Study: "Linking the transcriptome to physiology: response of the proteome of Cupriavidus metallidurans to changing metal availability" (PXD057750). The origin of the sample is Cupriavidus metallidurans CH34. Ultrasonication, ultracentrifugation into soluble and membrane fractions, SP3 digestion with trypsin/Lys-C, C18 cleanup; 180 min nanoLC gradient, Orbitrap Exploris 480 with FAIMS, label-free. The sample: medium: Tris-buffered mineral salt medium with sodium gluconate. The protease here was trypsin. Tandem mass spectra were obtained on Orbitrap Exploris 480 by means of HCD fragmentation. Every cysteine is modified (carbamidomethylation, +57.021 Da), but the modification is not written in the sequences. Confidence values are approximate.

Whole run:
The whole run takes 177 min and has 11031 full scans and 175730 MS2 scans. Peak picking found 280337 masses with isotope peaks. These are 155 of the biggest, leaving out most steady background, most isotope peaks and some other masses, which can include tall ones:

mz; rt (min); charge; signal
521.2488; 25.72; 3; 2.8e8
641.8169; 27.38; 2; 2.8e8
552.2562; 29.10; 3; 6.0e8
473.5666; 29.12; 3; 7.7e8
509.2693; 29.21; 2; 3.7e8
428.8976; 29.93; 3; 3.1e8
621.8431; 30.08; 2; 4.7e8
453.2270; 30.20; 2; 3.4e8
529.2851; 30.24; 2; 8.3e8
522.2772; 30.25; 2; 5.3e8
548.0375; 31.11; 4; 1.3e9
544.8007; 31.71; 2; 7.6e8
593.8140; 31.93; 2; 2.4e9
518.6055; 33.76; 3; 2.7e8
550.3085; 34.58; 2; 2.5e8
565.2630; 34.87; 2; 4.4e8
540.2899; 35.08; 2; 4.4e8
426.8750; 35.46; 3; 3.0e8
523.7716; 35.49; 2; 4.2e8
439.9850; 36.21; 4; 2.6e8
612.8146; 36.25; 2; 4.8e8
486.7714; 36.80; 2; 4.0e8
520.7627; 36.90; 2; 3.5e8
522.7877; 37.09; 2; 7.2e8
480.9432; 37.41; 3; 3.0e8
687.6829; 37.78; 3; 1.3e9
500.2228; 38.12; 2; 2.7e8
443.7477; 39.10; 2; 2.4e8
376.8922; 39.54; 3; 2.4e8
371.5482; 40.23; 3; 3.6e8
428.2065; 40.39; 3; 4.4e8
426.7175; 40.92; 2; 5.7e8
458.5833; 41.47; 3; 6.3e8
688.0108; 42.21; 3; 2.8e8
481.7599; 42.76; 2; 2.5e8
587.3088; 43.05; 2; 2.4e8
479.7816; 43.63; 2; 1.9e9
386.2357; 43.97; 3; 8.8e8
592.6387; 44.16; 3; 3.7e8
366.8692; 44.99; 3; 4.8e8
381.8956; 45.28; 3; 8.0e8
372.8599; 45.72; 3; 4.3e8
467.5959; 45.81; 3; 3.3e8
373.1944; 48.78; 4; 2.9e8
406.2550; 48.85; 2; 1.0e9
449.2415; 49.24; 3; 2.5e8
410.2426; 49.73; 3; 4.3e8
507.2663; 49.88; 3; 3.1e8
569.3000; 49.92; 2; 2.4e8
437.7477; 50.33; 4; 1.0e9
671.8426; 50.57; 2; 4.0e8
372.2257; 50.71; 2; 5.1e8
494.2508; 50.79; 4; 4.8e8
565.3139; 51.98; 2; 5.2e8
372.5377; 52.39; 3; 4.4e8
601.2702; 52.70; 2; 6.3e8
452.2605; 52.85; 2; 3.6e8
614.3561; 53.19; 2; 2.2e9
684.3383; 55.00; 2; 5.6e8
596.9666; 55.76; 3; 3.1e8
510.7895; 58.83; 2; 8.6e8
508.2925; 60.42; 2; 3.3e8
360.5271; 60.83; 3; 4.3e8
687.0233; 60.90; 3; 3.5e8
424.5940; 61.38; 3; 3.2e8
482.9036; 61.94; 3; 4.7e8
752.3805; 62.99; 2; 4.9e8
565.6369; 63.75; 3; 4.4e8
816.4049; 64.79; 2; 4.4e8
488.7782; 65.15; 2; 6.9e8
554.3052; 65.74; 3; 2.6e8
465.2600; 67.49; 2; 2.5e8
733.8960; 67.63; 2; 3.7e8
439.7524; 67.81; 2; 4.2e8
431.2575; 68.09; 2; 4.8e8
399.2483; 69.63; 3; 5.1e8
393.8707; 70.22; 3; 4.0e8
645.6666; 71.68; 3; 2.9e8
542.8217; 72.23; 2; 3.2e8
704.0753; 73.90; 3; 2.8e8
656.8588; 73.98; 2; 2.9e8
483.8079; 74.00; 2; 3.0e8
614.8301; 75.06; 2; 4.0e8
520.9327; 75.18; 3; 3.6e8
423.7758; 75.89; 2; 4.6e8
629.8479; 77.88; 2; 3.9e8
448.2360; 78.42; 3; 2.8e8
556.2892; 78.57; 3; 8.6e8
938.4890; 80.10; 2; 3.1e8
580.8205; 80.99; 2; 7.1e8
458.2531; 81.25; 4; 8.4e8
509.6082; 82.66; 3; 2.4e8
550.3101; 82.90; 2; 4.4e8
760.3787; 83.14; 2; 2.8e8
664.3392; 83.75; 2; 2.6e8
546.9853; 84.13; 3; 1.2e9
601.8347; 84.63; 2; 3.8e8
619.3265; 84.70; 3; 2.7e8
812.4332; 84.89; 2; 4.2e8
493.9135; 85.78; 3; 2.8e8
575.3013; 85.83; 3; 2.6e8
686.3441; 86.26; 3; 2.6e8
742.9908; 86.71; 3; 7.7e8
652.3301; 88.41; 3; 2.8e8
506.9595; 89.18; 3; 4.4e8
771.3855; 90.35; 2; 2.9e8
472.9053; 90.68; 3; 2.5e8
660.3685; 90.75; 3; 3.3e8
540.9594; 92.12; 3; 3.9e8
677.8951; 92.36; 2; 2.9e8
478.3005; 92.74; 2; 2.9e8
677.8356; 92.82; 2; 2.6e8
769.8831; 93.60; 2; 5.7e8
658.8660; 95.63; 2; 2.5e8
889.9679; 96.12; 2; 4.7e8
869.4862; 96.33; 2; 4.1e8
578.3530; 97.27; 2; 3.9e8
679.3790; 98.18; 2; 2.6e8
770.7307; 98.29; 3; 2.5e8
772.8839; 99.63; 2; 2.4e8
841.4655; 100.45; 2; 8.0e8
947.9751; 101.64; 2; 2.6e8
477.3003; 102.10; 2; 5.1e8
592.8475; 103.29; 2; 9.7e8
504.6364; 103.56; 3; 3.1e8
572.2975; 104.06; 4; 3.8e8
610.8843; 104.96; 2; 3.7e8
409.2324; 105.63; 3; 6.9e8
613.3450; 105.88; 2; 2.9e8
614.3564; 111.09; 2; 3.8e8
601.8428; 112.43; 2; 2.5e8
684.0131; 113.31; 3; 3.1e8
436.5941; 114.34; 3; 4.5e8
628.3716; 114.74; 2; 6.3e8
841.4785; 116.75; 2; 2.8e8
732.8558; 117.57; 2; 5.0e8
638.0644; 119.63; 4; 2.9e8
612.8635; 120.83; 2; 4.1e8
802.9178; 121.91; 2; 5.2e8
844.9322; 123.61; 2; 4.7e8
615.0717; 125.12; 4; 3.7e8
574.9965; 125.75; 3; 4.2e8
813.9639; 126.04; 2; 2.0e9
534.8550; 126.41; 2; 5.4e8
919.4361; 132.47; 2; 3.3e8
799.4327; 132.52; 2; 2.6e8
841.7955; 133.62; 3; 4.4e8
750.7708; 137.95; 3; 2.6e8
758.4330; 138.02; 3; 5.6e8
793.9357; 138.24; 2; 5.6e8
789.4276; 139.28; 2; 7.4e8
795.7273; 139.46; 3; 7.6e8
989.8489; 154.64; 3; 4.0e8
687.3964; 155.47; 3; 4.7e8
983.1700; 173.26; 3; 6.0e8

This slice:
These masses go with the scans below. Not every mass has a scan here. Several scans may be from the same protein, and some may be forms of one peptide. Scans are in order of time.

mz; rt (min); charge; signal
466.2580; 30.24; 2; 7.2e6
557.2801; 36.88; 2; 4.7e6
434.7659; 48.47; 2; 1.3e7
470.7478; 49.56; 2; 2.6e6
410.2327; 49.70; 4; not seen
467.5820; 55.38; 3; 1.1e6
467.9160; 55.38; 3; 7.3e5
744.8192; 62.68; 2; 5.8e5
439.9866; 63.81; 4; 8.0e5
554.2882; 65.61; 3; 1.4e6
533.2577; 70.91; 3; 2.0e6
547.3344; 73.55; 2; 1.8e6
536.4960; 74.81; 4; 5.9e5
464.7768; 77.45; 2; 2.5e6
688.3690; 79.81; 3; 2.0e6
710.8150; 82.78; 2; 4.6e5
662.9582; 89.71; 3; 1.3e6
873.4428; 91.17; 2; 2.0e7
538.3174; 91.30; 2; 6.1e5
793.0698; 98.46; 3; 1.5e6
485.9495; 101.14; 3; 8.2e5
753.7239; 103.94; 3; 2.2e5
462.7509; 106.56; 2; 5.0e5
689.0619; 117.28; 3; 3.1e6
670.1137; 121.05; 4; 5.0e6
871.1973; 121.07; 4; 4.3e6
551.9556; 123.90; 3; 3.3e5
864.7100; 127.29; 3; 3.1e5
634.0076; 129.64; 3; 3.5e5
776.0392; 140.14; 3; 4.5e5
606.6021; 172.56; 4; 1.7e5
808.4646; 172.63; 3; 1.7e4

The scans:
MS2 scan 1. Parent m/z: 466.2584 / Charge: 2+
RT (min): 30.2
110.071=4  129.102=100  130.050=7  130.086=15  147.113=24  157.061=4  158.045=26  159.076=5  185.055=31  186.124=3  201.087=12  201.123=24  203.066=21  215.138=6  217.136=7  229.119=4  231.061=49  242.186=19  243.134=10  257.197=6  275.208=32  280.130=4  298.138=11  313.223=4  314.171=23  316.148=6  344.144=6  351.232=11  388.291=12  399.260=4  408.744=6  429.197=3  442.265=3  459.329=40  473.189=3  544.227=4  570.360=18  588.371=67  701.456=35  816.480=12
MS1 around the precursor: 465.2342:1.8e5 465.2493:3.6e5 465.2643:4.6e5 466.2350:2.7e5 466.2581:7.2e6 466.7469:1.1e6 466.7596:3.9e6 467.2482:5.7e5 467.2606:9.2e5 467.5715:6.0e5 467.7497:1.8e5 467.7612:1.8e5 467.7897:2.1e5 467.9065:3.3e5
Possible identities: unassigned

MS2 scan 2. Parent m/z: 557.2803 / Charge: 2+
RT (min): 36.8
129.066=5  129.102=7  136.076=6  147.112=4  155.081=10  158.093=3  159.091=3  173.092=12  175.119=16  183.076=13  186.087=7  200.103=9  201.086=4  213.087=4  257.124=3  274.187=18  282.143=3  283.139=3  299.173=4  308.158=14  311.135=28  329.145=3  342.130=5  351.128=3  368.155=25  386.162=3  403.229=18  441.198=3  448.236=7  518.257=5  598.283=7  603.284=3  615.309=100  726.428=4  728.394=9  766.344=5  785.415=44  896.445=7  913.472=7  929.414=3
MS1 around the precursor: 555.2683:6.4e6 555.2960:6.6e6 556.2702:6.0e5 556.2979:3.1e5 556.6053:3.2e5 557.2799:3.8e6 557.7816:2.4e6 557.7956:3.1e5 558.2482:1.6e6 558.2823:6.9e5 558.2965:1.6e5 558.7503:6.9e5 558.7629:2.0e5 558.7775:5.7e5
Possible identities:
1) EAQGLPDEVR [99%]
Annotation:
m/z 158.093: y1-NH3
m/z 173.092: a2
m/z 175.119: y1
m/z 183.076: b2-H2O
m/z 186.087: int. QG
m/z 200.103: int. AQ
m/z 201.086: b2
m/z 213.087: int. PD
m/z 257.124: int. AQG
m/z 274.187: y2
m/z 299.173: int. QGL
m/z 308.158: y5 2+
m/z 311.135: b3-H2O
m/z 329.145: b3
m/z 342.130: int. PDE
m/z 368.155: b4-H2O
m/z 386.162: b4
m/z 403.229: y3
m/z 441.198: int. PDEV
m/z 448.236: y8-H2O 2+
m/z 518.257: y4
m/z 598.283: y5-NH3
m/z 615.309: y5
m/z 728.394: y6
m/z 785.415: y7
m/z 896.445: y8-NH3
m/z 913.472: y8

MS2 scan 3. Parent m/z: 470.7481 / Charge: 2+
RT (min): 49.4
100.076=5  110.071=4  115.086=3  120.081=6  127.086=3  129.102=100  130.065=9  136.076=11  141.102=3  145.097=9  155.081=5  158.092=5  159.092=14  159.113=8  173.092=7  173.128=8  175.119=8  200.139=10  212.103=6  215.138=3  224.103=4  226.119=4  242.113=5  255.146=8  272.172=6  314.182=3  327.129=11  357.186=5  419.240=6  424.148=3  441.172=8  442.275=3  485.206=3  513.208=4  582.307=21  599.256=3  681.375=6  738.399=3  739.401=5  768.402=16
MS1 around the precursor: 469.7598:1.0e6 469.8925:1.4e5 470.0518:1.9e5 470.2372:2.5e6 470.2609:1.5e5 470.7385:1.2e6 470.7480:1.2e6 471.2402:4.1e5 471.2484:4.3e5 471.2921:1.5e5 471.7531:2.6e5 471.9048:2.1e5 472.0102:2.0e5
Possible identities:
1) ATSVYFPR [99%]
Annotation:
m/z 120.081: imm(F)
m/z 136.076: imm(Y)
m/z 145.097: a2
m/z 155.081: b2-H2O
m/z 158.092: y1-NH3
m/z 173.092: b2
m/z 175.119: y1
m/z 242.113: b3-H2O
m/z 255.146: y2-NH3
m/z 272.172: y2
m/z 419.240: y3
m/z 582.307: y4
m/z 681.375: y5
m/z 768.402: y6

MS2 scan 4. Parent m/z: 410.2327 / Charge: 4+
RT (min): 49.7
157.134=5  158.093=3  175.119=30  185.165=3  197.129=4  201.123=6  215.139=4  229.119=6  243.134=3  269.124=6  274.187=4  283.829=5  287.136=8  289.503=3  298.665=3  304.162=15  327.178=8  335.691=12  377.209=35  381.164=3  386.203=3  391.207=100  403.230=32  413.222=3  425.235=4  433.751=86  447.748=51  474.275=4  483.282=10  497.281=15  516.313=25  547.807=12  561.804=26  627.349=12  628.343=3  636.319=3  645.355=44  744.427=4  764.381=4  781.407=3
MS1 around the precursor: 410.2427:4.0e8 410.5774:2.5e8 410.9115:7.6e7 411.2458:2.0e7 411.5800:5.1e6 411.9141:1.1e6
Possible identities:
1) RGRPEGQIVEIVER [99%]
Annotation:
m/z 158.093: y1-NH3
m/z 175.119: y1
m/z 201.123: int. VE-CO
m/z 215.139: int. EI-CO
m/z 229.119: int. VE
m/z 243.134: int. EI
m/z 287.136: y2-NH3
m/z 298.665: b5 2+
m/z 304.162: y2
m/z 327.178: b6 2+
m/z 386.203: y3-NH3
m/z 391.207: b7 2+
m/z 403.230: y3
m/z 447.748: b8 2+
m/z 497.281: b9 2+
m/z 516.313: y4
m/z 561.804: b10 2+
m/z 627.349: y5-H2O
m/z 636.319: b6-NH3
m/z 645.355: y5
m/z 744.427: y6
m/z 764.381: b7-NH3
m/z 781.407: b7

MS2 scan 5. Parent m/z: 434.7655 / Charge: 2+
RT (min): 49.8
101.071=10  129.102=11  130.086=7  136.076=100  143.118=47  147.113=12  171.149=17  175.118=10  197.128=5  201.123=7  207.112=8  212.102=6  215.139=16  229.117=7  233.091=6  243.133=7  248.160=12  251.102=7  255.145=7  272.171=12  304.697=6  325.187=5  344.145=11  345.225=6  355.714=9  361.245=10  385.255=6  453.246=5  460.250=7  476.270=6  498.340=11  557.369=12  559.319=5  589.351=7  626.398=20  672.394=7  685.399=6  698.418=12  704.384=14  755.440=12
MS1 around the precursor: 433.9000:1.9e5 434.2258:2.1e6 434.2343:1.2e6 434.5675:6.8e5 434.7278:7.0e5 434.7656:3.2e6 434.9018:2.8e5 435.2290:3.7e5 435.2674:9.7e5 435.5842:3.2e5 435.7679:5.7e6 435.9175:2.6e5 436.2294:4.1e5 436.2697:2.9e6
Possible identities:
1) IEQILPR [98%]
Annotation:
m/z 101.071: imm(Q)
m/z 175.118: y1
m/z 215.139: a2
m/z 243.133: b2
m/z 255.145: y2-NH3
m/z 272.171: y2
m/z 385.255: y3
m/z 498.340: y4
m/z 626.398: y5
m/z 755.440: y6

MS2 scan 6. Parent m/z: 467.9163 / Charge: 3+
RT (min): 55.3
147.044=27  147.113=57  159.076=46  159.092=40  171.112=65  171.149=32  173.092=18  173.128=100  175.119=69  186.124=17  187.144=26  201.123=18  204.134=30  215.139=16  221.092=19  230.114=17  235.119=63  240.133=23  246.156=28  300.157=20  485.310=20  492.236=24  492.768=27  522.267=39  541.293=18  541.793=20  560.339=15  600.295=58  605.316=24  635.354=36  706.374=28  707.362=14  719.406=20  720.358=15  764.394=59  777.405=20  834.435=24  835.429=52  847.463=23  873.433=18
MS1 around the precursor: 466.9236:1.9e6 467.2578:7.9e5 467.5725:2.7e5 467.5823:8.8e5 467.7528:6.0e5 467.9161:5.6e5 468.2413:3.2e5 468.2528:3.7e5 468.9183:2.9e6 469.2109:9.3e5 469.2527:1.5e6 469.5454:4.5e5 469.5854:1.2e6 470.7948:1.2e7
Possible identities:
1) YGVPHQFSPAAVK isolated at M+1 [90%]
Annotation:
m/z 147.113: y1
m/z 221.092: b2
m/z 485.310: y5
m/z 492.768: y9 2+
m/z 541.293: y10 2+
m/z 541.793: y10 2+ isotope
m/z 719.406: y7
m/z 847.463: y8

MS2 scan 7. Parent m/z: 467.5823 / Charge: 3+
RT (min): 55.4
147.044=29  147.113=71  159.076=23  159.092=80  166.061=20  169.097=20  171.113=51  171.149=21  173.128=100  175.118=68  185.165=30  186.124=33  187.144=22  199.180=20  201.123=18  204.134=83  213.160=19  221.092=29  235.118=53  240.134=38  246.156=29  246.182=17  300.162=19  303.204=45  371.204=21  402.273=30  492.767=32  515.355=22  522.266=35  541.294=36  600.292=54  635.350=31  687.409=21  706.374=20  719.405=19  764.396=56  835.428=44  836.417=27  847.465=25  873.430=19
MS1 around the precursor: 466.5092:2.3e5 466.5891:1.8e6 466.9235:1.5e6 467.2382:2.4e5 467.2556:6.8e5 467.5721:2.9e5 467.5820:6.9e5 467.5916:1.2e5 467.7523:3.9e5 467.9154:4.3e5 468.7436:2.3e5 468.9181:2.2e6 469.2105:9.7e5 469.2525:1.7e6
Possible identities:
1) YGVPHQFSPAAVK [99%]
Annotation:
m/z 147.113: y1
m/z 221.092: b2
m/z 246.182: y2
m/z 492.767: y9 2+
m/z 541.294: y10 2+
m/z 719.405: y7
m/z 847.465: y8
Likely also present: VAELFEAR/2 at m/z 467.75, with b2 171.113, y1 175.118, y2 246.156, y4 522.266, y5 635.350, y6 764.396, y7 835.428

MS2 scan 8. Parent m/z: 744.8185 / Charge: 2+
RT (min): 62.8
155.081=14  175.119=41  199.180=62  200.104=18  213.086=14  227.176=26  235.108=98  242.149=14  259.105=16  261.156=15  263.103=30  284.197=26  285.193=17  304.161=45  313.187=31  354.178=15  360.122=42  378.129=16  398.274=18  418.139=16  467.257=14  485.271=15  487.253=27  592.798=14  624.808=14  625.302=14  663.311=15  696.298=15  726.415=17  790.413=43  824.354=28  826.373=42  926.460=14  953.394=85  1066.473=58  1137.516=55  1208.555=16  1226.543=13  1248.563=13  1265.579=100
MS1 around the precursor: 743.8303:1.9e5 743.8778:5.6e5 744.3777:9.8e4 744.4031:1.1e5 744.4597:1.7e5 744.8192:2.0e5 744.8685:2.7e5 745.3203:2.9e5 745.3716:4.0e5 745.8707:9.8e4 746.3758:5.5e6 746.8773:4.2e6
Possible identities:
1) DFDDAVYCEQVK [90%]
Annotation:
m/z 235.108: a2
m/z 263.103: b2
m/z 360.122: b3-H2O
m/z 378.129: b3
m/z 418.139: int. CEQ
m/z 485.271: y4-H2O
m/z 663.311: y5
m/z 826.373: y6
m/z 1226.543: y10

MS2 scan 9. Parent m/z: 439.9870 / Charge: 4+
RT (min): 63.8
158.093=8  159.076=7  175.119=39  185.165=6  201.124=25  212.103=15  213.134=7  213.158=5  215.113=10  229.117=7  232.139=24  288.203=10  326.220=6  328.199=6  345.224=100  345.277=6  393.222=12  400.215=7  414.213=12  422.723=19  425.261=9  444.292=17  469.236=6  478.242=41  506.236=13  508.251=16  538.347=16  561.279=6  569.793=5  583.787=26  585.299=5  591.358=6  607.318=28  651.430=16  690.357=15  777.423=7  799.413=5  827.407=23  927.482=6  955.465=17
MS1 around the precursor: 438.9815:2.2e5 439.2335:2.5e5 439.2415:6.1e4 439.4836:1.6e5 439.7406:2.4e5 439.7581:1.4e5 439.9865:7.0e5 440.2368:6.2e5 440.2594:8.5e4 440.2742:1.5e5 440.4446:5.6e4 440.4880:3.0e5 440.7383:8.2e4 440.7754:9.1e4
Possible identities:
1) GRYELAHQPNFVLGR [99%]
Annotation:
m/z 158.093: y1-NH3
m/z 175.119: y1
m/z 185.165: int. VL-CO
m/z 212.103: int. PN
m/z 213.158: int. VL
m/z 215.113: y2-NH3
m/z 232.139: y2
m/z 328.199: y3-NH3
m/z 345.224: y3
m/z 393.222: y7-NH3 2+
m/z 414.213: b7 2+
m/z 444.292: y4
m/z 469.236: b8-H2O 2+
m/z 478.242: b8 2+
m/z 506.236: b4
m/z 583.787: b10 2+
m/z 591.358: y5
m/z 690.357: b6
m/z 827.407: b7
m/z 927.482: a8
m/z 955.465: b8

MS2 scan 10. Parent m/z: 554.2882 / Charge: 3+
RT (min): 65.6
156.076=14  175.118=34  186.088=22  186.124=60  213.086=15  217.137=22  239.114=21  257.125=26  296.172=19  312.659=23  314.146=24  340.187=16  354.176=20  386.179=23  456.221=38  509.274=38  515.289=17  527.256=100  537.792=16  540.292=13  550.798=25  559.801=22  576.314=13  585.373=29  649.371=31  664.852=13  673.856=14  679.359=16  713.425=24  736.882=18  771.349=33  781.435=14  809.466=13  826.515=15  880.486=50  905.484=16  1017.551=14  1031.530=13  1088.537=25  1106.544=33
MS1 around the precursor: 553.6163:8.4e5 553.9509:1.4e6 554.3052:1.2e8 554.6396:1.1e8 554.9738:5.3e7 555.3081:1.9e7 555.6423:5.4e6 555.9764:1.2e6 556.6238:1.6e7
Possible identities:
1) SRPDAPM(ox)LQTM(ox)LLR [90%]
Annotation:
m/z 175.118: y1
m/z 312.659: b6 2+
m/z 386.179: b7 2+
m/z 456.221: b4
m/z 527.256: b5
m/z 585.373: y5-CH4SO
m/z 649.371: y5
m/z 771.349: b7
m/z 826.515: y7-CH4SO

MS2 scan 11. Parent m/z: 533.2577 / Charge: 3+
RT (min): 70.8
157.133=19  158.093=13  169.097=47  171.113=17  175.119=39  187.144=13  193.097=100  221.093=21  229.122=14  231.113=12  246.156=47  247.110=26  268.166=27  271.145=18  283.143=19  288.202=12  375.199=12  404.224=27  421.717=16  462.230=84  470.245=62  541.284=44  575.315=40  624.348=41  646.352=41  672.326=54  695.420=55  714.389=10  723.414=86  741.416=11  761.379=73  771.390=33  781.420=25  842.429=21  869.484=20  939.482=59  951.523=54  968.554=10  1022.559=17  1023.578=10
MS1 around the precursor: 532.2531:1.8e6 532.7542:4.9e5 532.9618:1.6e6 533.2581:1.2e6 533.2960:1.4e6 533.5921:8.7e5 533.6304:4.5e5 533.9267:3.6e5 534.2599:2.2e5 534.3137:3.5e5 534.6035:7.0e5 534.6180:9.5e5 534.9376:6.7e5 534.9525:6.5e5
Possible identities:
1) GYQFYPAVMHSAAR [99%]
Annotation:
m/z 158.093: y1-NH3
m/z 169.097: int. PA
m/z 171.113: int. AV
m/z 175.119: y1
m/z 193.097: a2
m/z 221.093: b2
m/z 246.156: y2
m/z 268.166: int. PAV
m/z 271.145: y5 2+
m/z 404.224: y4
m/z 421.717: y8 2+
m/z 470.245: y9 2+
m/z 541.284: y5
m/z 672.326: y6
m/z 771.390: y7
m/z 842.429: y8
m/z 939.482: y9

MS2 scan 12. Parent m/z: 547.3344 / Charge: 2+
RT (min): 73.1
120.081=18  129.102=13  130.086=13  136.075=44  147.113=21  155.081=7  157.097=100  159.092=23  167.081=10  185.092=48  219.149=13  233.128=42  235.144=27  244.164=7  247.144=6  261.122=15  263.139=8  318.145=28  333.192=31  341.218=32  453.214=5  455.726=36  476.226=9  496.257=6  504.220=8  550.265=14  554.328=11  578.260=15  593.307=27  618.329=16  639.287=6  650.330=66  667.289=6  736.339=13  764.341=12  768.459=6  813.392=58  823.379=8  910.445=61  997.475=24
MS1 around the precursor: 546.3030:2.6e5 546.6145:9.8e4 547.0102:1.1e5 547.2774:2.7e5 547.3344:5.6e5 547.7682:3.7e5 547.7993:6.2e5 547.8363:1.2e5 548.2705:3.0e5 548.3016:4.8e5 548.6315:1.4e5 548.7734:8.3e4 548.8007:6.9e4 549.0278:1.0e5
Possible identities:
1) IGQDILIPPK [90%]
Annotation:
m/z 129.102: y1-H2O
m/z 130.086: y1-NH3
m/z 147.113: y1
m/z 244.164: y2
m/z 341.218: y3

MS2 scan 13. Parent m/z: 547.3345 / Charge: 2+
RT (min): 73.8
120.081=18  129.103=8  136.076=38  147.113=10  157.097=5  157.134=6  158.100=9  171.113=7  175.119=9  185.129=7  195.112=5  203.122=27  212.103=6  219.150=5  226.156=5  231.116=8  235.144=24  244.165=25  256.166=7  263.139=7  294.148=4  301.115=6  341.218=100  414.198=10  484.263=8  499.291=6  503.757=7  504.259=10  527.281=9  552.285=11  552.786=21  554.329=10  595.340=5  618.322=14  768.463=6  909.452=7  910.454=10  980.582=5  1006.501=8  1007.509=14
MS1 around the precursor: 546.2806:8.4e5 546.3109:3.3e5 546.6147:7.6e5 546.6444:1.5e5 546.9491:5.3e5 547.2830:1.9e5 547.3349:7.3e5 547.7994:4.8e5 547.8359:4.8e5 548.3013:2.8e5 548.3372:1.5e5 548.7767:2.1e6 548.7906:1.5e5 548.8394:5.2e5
The same precursor as scan 12. Shared peaks include that scan's y1, y2 and y3.
Possible identities:
1) IGQDILIPPK [99%]
Annotation:
m/z 129.103: y1-H2O
m/z 147.113: y1
m/z 171.113: b2
m/z 226.156: y2-H2O
m/z 244.165: y2
m/z 301.115: int. GQD
m/z 341.218: y3
m/z 414.198: b4
m/z 499.291: a5
m/z 527.281: b5
m/z 980.582: y9

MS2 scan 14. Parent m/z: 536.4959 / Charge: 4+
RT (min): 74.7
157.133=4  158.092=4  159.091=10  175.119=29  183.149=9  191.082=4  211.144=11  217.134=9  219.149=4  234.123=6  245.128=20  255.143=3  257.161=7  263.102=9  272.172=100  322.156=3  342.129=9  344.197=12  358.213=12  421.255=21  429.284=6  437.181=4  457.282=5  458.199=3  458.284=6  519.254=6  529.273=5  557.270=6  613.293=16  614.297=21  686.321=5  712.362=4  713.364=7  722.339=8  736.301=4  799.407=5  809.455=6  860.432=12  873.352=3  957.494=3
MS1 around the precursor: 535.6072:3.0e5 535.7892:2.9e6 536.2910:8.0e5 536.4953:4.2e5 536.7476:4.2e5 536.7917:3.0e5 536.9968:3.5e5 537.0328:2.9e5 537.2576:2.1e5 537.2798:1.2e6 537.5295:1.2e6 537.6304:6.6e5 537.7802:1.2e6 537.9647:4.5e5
Possible identities:
1) RDEGVWDELGLHCSANER [90%]
Annotation:
m/z 158.092: y1-NH3
m/z 159.091: imm(W)
m/z 175.119: y1
m/z 245.128: y4 2+
m/z 421.255: int. LGLH
m/z 437.181: y7 2+
m/z 458.199: b4
m/z 529.273: a5
m/z 557.270: b5
m/z 736.301: y6
m/z 873.352: y7

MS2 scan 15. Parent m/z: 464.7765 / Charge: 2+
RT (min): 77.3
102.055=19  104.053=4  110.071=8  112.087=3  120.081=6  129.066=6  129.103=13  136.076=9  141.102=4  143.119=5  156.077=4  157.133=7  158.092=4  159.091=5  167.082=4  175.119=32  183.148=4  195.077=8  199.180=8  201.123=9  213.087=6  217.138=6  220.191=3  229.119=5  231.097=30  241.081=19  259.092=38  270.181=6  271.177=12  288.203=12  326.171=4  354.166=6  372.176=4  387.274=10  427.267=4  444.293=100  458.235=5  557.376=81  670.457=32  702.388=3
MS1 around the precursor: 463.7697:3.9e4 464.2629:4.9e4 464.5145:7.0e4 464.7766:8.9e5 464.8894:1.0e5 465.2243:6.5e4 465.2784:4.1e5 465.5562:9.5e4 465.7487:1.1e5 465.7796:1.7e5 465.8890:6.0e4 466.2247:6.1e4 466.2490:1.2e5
Possible identities:
1) EEILGVLR [99%]
Annotation:
m/z 102.055: a1
m/z 112.087: imm(R-NH3)
m/z 158.092: y1-NH3
m/z 175.119: y1
m/z 231.097: a2
m/z 241.081: b2-H2O
m/z 259.092: b2
m/z 270.181: int. LGV
m/z 271.177: y2-NH3
m/z 288.203: y2
m/z 354.166: b3-H2O
m/z 372.176: b3
m/z 387.274: y3
m/z 427.267: y4-NH3
m/z 444.293: y4
m/z 557.376: y5
m/z 670.457: y6

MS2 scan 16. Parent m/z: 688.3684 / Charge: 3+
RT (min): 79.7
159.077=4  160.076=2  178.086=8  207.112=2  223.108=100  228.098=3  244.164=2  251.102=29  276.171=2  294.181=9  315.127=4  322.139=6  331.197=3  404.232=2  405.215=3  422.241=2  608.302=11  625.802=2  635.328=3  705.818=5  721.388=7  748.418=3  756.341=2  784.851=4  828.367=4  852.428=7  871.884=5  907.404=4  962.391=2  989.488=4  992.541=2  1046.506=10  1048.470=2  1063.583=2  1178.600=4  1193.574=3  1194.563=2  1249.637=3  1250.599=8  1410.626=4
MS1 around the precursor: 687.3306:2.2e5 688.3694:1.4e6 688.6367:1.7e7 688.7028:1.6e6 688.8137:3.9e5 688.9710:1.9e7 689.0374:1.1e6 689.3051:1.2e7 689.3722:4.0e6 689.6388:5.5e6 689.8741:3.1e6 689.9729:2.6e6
Possible identities:
1) YRPAFIQGTELNTQISPK [60%]
Annotation:
m/z 244.164: y2
m/z 331.197: y3
m/z 635.328: b5
m/z 748.418: b6

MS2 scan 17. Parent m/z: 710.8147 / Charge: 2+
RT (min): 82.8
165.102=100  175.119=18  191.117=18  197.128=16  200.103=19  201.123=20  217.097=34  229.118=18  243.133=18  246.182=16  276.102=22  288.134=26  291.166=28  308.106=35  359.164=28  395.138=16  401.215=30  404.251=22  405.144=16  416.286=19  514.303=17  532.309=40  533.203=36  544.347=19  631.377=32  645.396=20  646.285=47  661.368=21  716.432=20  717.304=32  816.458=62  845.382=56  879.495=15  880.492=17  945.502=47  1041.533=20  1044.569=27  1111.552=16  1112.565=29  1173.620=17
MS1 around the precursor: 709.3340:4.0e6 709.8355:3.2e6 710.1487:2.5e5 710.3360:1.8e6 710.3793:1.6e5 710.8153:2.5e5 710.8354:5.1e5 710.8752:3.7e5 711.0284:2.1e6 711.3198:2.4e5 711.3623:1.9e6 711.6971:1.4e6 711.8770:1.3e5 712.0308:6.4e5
Possible identities:
1) DDGEDDIFLPER [90%]
Annotation:
m/z 175.119: y1
m/z 401.215: y3
m/z 514.303: y4
m/z 661.368: y5
Likely also present: M(ox)QEQLAQIEVEGQSGAGLVK/3 at m/z 711.03, with y2 246.182, b2 276.102, b3 405.144, y4 416.286, b4 533.203, y6 544.347, y7 631.377, b5 646.285, y9 816.458, b7 845.382, y10 945.502, y11 1044.569

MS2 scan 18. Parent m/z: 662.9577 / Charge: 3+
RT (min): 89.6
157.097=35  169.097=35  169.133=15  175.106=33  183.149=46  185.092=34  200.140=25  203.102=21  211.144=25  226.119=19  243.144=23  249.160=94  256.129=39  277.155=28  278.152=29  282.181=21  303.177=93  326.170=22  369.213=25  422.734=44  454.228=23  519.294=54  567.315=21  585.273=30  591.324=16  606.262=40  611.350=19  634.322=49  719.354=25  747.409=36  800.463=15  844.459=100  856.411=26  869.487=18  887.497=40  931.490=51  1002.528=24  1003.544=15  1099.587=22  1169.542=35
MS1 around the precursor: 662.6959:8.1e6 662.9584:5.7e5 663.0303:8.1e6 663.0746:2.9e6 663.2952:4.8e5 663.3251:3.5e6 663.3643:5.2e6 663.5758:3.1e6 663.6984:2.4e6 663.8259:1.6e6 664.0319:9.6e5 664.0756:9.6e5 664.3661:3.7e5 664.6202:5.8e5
Possible identities:
1) DEGVWDELGLHCSANER [60%]
Annotation: no assignments
Likely also present: YINKPLASPASPLDGALMK/3 at m/z 662.70, with b2 277.155, y2 278.152, b4 519.294, y6 634.322, y7 747.409, b7 800.463, y8 844.459, b8 887.497, y9 931.490, y10 1002.528, y11 1099.587

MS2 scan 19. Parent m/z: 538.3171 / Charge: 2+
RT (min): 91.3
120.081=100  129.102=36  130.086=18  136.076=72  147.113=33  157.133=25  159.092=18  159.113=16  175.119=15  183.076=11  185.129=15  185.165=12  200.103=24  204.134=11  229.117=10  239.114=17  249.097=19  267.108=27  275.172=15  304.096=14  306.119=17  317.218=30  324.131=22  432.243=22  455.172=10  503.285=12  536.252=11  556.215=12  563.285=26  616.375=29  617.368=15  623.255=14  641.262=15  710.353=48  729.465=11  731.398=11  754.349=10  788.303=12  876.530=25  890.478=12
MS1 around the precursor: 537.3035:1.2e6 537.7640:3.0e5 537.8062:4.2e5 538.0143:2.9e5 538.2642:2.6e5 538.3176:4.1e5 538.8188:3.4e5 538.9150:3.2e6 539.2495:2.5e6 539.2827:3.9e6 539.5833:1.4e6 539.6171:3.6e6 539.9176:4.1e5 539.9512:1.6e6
Possible identities: no confident match

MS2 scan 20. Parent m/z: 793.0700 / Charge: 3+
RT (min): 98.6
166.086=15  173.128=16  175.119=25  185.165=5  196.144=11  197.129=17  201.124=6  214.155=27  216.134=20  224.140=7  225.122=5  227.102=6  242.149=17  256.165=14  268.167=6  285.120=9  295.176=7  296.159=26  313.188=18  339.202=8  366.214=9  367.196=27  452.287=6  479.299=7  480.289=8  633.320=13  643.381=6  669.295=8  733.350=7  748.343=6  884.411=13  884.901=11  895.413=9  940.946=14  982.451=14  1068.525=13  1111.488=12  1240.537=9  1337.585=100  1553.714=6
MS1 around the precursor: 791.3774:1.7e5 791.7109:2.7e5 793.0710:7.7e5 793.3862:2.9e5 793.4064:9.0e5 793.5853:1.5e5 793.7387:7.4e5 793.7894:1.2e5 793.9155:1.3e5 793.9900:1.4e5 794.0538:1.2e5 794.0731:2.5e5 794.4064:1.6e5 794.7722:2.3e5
Possible identities:
1) QLAALLGGTSKPEESFDETLDR [99%]
Annotation:
m/z 175.119: y1
m/z 214.155: a2
m/z 216.134: int. SK
m/z 224.140: b2-H2O
m/z 225.122: b2-NH3
m/z 227.102: int. PE
m/z 242.149: b2
m/z 256.165: int. LAA
m/z 295.176: b3-H2O
m/z 296.159: b3-NH3
m/z 313.188: b3
m/z 366.214: b4-H2O
m/z 367.196: b4-NH3
m/z 479.299: b5-H2O
m/z 633.320: y5
m/z 669.295: y11 2+
m/z 733.350: y12 2+
m/z 748.343: y6
m/z 884.411: y16 2+
m/z 895.413: y7
m/z 940.946: y17 2+
m/z 982.451: y8
m/z 1068.525: y20 2+
m/z 1111.488: y9
m/z 1240.537: y10
m/z 1337.585: y11

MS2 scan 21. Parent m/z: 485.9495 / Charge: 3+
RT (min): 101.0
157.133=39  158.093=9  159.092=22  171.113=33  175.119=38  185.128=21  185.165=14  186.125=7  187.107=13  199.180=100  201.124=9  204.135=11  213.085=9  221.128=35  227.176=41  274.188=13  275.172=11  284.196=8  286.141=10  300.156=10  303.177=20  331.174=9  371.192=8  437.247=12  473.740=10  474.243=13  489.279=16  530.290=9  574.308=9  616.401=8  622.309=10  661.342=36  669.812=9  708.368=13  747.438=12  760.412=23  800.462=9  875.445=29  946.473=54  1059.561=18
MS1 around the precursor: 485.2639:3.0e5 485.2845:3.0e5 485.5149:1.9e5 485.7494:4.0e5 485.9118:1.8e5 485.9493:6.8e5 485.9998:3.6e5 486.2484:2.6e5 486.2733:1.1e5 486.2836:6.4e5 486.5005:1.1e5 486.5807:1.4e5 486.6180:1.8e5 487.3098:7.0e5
Possible identities:
1) LIVAIADVSHYVR [99%]
Annotation:
m/z 157.133: int. AI-CO
m/z 158.093: y1-NH3
m/z 171.113: int. VA
m/z 175.119: y1
m/z 185.128: int. AI
m/z 187.107: int. VS
m/z 199.180: a2
m/z 227.176: b2
m/z 274.188: y2
m/z 284.196: int. IVA
m/z 286.141: int. ADV
m/z 300.156: int. IAD
m/z 331.174: y5 2+
m/z 371.192: int. AIAD
m/z 437.247: y3
m/z 473.740: y8 2+
m/z 530.290: y9 2+
m/z 574.308: y4
m/z 661.342: y5
m/z 760.412: y6
m/z 875.445: y7
m/z 946.473: y8
m/z 1059.561: y9

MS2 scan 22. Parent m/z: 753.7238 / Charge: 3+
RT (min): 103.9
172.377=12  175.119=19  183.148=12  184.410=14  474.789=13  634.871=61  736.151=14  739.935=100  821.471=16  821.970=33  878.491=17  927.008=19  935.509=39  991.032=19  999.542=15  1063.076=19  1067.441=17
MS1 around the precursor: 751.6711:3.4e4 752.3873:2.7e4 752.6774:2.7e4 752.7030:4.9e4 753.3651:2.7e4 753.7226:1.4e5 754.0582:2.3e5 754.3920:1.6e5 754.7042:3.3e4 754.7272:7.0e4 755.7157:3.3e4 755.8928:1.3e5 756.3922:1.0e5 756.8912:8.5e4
Possible identities:
1) M(ox)NQNNYPIPSREEILGVLR [90%]
Annotation:
m/z 175.119: y1
m/z 634.871: y11 2+
m/z 739.935: y13 2+
m/z 821.471: y14 2+
m/z 878.491: y15 2+
m/z 927.008: y16-NH3 2+
m/z 935.509: y16 2+
m/z 991.032: y17-NH3 2+
m/z 999.542: y17 2+

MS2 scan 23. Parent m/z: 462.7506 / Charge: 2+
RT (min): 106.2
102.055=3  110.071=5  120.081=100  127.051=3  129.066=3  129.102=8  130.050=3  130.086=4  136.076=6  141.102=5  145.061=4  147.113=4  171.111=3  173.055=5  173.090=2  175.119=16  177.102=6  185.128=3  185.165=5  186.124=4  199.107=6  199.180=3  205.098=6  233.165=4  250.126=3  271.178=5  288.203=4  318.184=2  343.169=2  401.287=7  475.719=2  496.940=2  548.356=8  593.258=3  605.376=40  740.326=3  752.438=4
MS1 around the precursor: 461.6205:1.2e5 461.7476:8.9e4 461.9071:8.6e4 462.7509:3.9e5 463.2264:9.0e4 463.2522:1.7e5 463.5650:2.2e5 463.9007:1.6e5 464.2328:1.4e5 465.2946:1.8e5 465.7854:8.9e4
Possible identities:
1) DGFGFLIR [99%]
Annotation:
m/z 120.081: imm(F)
m/z 145.061: a2
m/z 173.055: b2
m/z 175.119: y1
m/z 177.102: int. GF-CO
m/z 205.098: int. GF
m/z 271.178: y2-NH3
m/z 288.203: y2
m/z 401.287: y3
m/z 548.356: y4
m/z 605.376: y5
m/z 752.438: y6

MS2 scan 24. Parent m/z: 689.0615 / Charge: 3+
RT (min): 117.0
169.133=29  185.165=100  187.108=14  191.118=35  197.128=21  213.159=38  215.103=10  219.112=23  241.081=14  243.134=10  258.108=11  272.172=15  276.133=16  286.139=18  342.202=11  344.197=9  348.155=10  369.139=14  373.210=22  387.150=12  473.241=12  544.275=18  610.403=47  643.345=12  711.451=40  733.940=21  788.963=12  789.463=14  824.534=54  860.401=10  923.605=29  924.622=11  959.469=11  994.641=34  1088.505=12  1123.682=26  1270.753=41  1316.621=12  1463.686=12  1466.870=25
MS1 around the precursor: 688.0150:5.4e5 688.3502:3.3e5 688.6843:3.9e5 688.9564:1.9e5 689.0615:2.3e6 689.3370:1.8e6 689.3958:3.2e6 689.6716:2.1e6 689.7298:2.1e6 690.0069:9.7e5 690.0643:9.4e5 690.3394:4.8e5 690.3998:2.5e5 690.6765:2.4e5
Possible identities:
1) VIEEQPVFEAVITPLKPR [99%]
Annotation:
m/z 169.133: int. PV-CO
m/z 185.165: a2
m/z 197.128: int. PV
m/z 213.159: b2
m/z 243.134: int. IE
m/z 258.108: int. EQ
m/z 272.172: y2
m/z 342.202: b3
m/z 344.197: int. PVF
m/z 348.155: int. FEA
m/z 369.139: int. EEQ-H2O
m/z 387.150: int. EEQ
m/z 473.241: int. PVFE
m/z 544.275: int. PVFEA
m/z 610.403: y5
m/z 643.345: int. PVFEAV
m/z 711.451: y6
m/z 733.940: y13 2+
m/z 788.963: y14-H2O 2+
m/z 789.463: y14-NH3 2+
m/z 824.534: y7
m/z 923.605: y8
m/z 994.641: y9
m/z 1123.682: y10
m/z 1270.753: y11
m/z 1466.870: y13
Likely also present: FAGIDVFDIEVDEKDPEK/3 at m/z 689.34, with b2 219.112, b3 276.133, y3 373.210, y7 860.401, y8 959.469, y9 1088.505, y11 1316.621, y12 1463.686

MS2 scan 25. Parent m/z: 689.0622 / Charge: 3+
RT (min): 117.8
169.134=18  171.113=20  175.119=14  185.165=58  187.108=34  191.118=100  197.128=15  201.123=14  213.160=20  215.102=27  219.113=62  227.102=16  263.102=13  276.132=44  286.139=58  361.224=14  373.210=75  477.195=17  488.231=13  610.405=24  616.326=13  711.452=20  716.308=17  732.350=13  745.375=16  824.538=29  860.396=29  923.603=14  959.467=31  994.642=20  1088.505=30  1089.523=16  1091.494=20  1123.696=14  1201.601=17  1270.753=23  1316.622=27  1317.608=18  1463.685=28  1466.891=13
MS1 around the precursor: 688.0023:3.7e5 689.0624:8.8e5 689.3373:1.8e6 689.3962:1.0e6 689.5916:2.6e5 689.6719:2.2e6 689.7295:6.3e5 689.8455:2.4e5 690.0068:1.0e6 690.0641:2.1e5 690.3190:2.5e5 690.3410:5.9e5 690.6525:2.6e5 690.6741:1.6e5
The same precursor as scan 24. Shared peaks include scan 24's b2, y5, y6, y7, y8, y9, y10 and y11.
Possible identities:
1) VIEEQPVFEAVITPLKPR [99%]
Annotation:
m/z 175.119: y1
m/z 185.165: a2
m/z 213.160: b2
m/z 610.405: y5
m/z 711.452: y6
m/z 824.538: y7
m/z 923.603: y8
m/z 994.642: y9
m/z 1123.696: y10
m/z 1270.753: y11
Likely also present: FAGIDVFDIEVDEKDPEK/3 at m/z 689.34, with b2 219.113, b3 276.132, y3 373.210, y6 745.375, y7 860.396, y8 959.467, y9 1088.505, y10 1201.601, y11 1316.622, y12 1463.685

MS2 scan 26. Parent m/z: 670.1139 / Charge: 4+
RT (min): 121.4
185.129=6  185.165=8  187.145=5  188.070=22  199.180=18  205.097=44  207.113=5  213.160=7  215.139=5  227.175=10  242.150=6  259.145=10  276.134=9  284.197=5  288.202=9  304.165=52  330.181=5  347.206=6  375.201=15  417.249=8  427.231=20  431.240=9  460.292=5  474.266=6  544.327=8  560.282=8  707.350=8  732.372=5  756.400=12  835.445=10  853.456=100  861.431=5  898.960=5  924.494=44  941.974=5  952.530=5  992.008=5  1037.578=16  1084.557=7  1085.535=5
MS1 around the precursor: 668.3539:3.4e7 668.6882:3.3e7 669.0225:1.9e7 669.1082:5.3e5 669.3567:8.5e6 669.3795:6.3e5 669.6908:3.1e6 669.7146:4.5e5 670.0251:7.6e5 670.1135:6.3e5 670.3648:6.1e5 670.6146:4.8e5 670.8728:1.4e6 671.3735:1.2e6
Relative to scan 21, this peptide measures about 1221.60 Da heavier. Recurring here: scan 21's b2. Moved by the same mass, divided by the ion's charge: scan 21's y5 2+ to 941.974 (y17 2+ here), y8 2+ to 1084.557 (y20 2+ here).
Possible identities:
1) LIVAIADVSHYVRPGTPLDADALDR [60%]
Annotation:
m/z 199.180: a2
m/z 227.175: b2
m/z 474.266: y4
m/z 941.974: y17 2+
m/z 1084.557: y20 2+

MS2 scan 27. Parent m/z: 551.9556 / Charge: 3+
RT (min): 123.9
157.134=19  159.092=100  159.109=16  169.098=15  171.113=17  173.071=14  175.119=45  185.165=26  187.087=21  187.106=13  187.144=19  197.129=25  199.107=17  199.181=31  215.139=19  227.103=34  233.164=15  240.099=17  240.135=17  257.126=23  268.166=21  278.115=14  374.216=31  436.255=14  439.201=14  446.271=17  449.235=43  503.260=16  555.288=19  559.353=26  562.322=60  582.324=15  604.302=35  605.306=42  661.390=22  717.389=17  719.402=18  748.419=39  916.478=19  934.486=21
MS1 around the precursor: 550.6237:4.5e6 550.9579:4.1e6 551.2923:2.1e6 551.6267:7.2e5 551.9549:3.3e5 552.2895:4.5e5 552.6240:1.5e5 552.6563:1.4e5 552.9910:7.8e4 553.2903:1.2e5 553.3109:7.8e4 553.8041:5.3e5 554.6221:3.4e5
Possible identities:
1) LTYNEVWSVLSNTK [90%]
Annotation:
m/z 159.092: imm(W)
m/z 187.144: a2
m/z 197.129: b2-H2O
m/z 215.139: b2
m/z 449.235: y4
m/z 562.322: y5
m/z 661.390: y6
m/z 748.419: y7
m/z 916.478: y8-H2O
m/z 934.486: y8

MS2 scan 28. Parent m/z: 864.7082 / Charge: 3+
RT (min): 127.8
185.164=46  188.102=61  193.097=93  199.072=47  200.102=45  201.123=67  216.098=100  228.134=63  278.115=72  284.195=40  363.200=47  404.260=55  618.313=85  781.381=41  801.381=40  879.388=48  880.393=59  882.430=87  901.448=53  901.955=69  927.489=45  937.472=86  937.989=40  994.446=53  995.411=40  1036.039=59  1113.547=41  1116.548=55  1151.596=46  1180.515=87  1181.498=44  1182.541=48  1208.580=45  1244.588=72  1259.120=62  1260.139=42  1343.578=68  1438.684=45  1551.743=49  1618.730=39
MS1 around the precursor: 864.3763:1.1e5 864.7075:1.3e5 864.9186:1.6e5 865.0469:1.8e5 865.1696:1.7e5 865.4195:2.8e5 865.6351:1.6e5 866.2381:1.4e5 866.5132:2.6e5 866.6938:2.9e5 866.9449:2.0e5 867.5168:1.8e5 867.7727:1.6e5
Possible identities: no reliable match

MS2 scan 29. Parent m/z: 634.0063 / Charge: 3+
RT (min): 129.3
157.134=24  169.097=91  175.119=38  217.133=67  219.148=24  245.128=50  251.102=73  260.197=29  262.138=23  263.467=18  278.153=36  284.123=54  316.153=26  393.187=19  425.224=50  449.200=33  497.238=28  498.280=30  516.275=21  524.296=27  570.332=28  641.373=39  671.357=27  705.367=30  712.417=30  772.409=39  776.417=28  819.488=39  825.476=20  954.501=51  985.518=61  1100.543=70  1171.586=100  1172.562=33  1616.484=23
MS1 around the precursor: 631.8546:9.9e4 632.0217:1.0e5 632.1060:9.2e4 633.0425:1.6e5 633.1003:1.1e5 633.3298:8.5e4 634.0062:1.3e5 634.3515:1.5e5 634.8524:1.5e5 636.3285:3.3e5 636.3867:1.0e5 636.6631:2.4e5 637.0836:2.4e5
Possible identities: not identified

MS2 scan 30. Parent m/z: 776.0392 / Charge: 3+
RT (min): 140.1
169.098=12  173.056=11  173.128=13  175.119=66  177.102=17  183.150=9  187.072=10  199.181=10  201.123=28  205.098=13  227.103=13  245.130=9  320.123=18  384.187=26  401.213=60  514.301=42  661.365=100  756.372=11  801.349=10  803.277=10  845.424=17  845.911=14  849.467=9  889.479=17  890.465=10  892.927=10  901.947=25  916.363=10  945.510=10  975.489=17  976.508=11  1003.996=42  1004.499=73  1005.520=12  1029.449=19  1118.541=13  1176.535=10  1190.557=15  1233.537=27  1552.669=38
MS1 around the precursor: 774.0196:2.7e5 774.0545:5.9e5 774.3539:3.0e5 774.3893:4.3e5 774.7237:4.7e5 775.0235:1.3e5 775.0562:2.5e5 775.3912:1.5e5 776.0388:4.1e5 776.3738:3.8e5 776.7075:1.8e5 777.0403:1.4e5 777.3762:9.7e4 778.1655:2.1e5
Against scan 17, this peptide measures about 905.48 Da heavier. Recurring here: that scan's y1, y3, y4 and y5.
Possible identities:
1) DGFGFLIRDDGEDDIFLPER [99%]
Annotation:
m/z 173.056: b2
m/z 175.119: y1
m/z 177.102: int. GF-CO
m/z 187.072: int. GE
m/z 205.098: int. GF
m/z 227.103: int. PE
m/z 320.123: b3
m/z 384.187: y3-NH3
m/z 401.213: y3
m/z 514.301: y4
m/z 661.365: y5
m/z 845.424: y14 2+
m/z 889.479: y7
m/z 892.927: y15-H2O 2+
m/z 901.947: y15 2+
m/z 975.489: y16 2+
m/z 1003.996: y17 2+
m/z 1004.499: y8
m/z 1118.541: b10-H2O
m/z 1176.535: b11-NH3
m/z 1190.557: y10
m/z 1552.669: b14

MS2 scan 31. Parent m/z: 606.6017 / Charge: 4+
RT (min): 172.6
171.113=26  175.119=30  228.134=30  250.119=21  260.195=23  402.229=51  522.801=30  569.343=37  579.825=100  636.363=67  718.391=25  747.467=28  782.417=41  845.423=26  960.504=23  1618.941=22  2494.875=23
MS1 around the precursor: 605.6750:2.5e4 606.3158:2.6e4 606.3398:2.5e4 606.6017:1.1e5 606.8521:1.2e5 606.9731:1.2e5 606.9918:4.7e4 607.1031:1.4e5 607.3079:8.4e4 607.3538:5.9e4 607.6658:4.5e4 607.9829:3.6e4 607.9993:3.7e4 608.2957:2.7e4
Possible identities:
1) RAELVPHLQNLYELFQVLLK [90%]
Annotation:
m/z 228.134: int. NL
m/z 260.195: y2
m/z 402.229: b7 2+
m/z 522.801: b9 2+
m/z 569.343: b5
m/z 579.825: b10 2+
m/z 636.363: b11 2+
m/z 747.467: y6
m/z 782.417: b13 2+

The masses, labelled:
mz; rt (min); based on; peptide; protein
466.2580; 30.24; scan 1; unknown; -
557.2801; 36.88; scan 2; EAQGLPDEVR; rnr
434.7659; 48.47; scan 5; IEQILPR; rnr
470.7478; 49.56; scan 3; ATSVYFPR; rnr
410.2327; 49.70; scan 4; RGRPEGQIVEIVER; rnr
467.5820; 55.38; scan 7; YGVPHQFSPAAVK; rnr
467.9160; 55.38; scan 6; YGVPHQFSPAAVK isolated at M+1; rnr
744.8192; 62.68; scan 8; DFDDAVYCEQVK; rnr
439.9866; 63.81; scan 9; GRYELAHQPNFVLGR; rnr
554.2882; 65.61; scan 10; SRPDAPM(ox)LQTM(ox)LLR; rnr
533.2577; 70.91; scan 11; GYQFYPAVMHSAAR; rnr
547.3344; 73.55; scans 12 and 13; IGQDILIPPK; rnr
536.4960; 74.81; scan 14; RDEGVWDELGLHCSANER; rnr
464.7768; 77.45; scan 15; EEILGVLR; rnr
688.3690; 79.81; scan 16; YRPAFIQGTELNTQISPK (uncertain); rnr, if the peptide is right
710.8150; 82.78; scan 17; DDGEDDIFLPER; rnr
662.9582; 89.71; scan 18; DEGVWDELGLHCSANER (uncertain); rnr, if the peptide is right
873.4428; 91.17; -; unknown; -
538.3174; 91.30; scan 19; unknown; -
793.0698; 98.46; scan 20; QLAALLGGTSKPEESFDETLDR; rnr
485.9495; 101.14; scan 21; LIVAIADVSHYVR; rnr
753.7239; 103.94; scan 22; M(ox)NQNNYPIPSREEILGVLR; rnr
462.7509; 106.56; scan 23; DGFGFLIR; rnr
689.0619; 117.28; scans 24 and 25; VIEEQPVFEAVITPLKPR; rnr
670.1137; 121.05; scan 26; LIVAIADVSHYVRPGTPLDADALDR (uncertain); rnr, if the peptide is right
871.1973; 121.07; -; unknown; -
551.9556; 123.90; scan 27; LTYNEVWSVLSNTK; rnr
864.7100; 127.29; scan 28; unknown; -
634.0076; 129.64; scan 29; unknown; -
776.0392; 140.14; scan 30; DGFGFLIRDDGEDDIFLPER; rnr
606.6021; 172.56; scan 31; RAELVPHLQNLYELFQVLLK; rnr
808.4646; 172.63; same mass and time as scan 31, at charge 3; RAELVPHLQNLYELFQVLLK; rnr

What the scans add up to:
- Scans 2, 3, 4, 5, 6, 7, 8, 9, 10, 11, 12, 13, 14, 15, 17, 20, 21, 22, 23, 24, 25, 27, 30 and 31: 21 peptides of Ribonuclease R (rnr, Q1LLK5). These scans cover residues 1-19, 63-77, 83-102, 123-136, 161-170, 220-242, 267-278, 287-299, 312-319, 359-386, 393-412, 437-443, 521-534, 623-640 and 778-817 of its 876 residues. Scans 16, 18 and 26 may belong here too.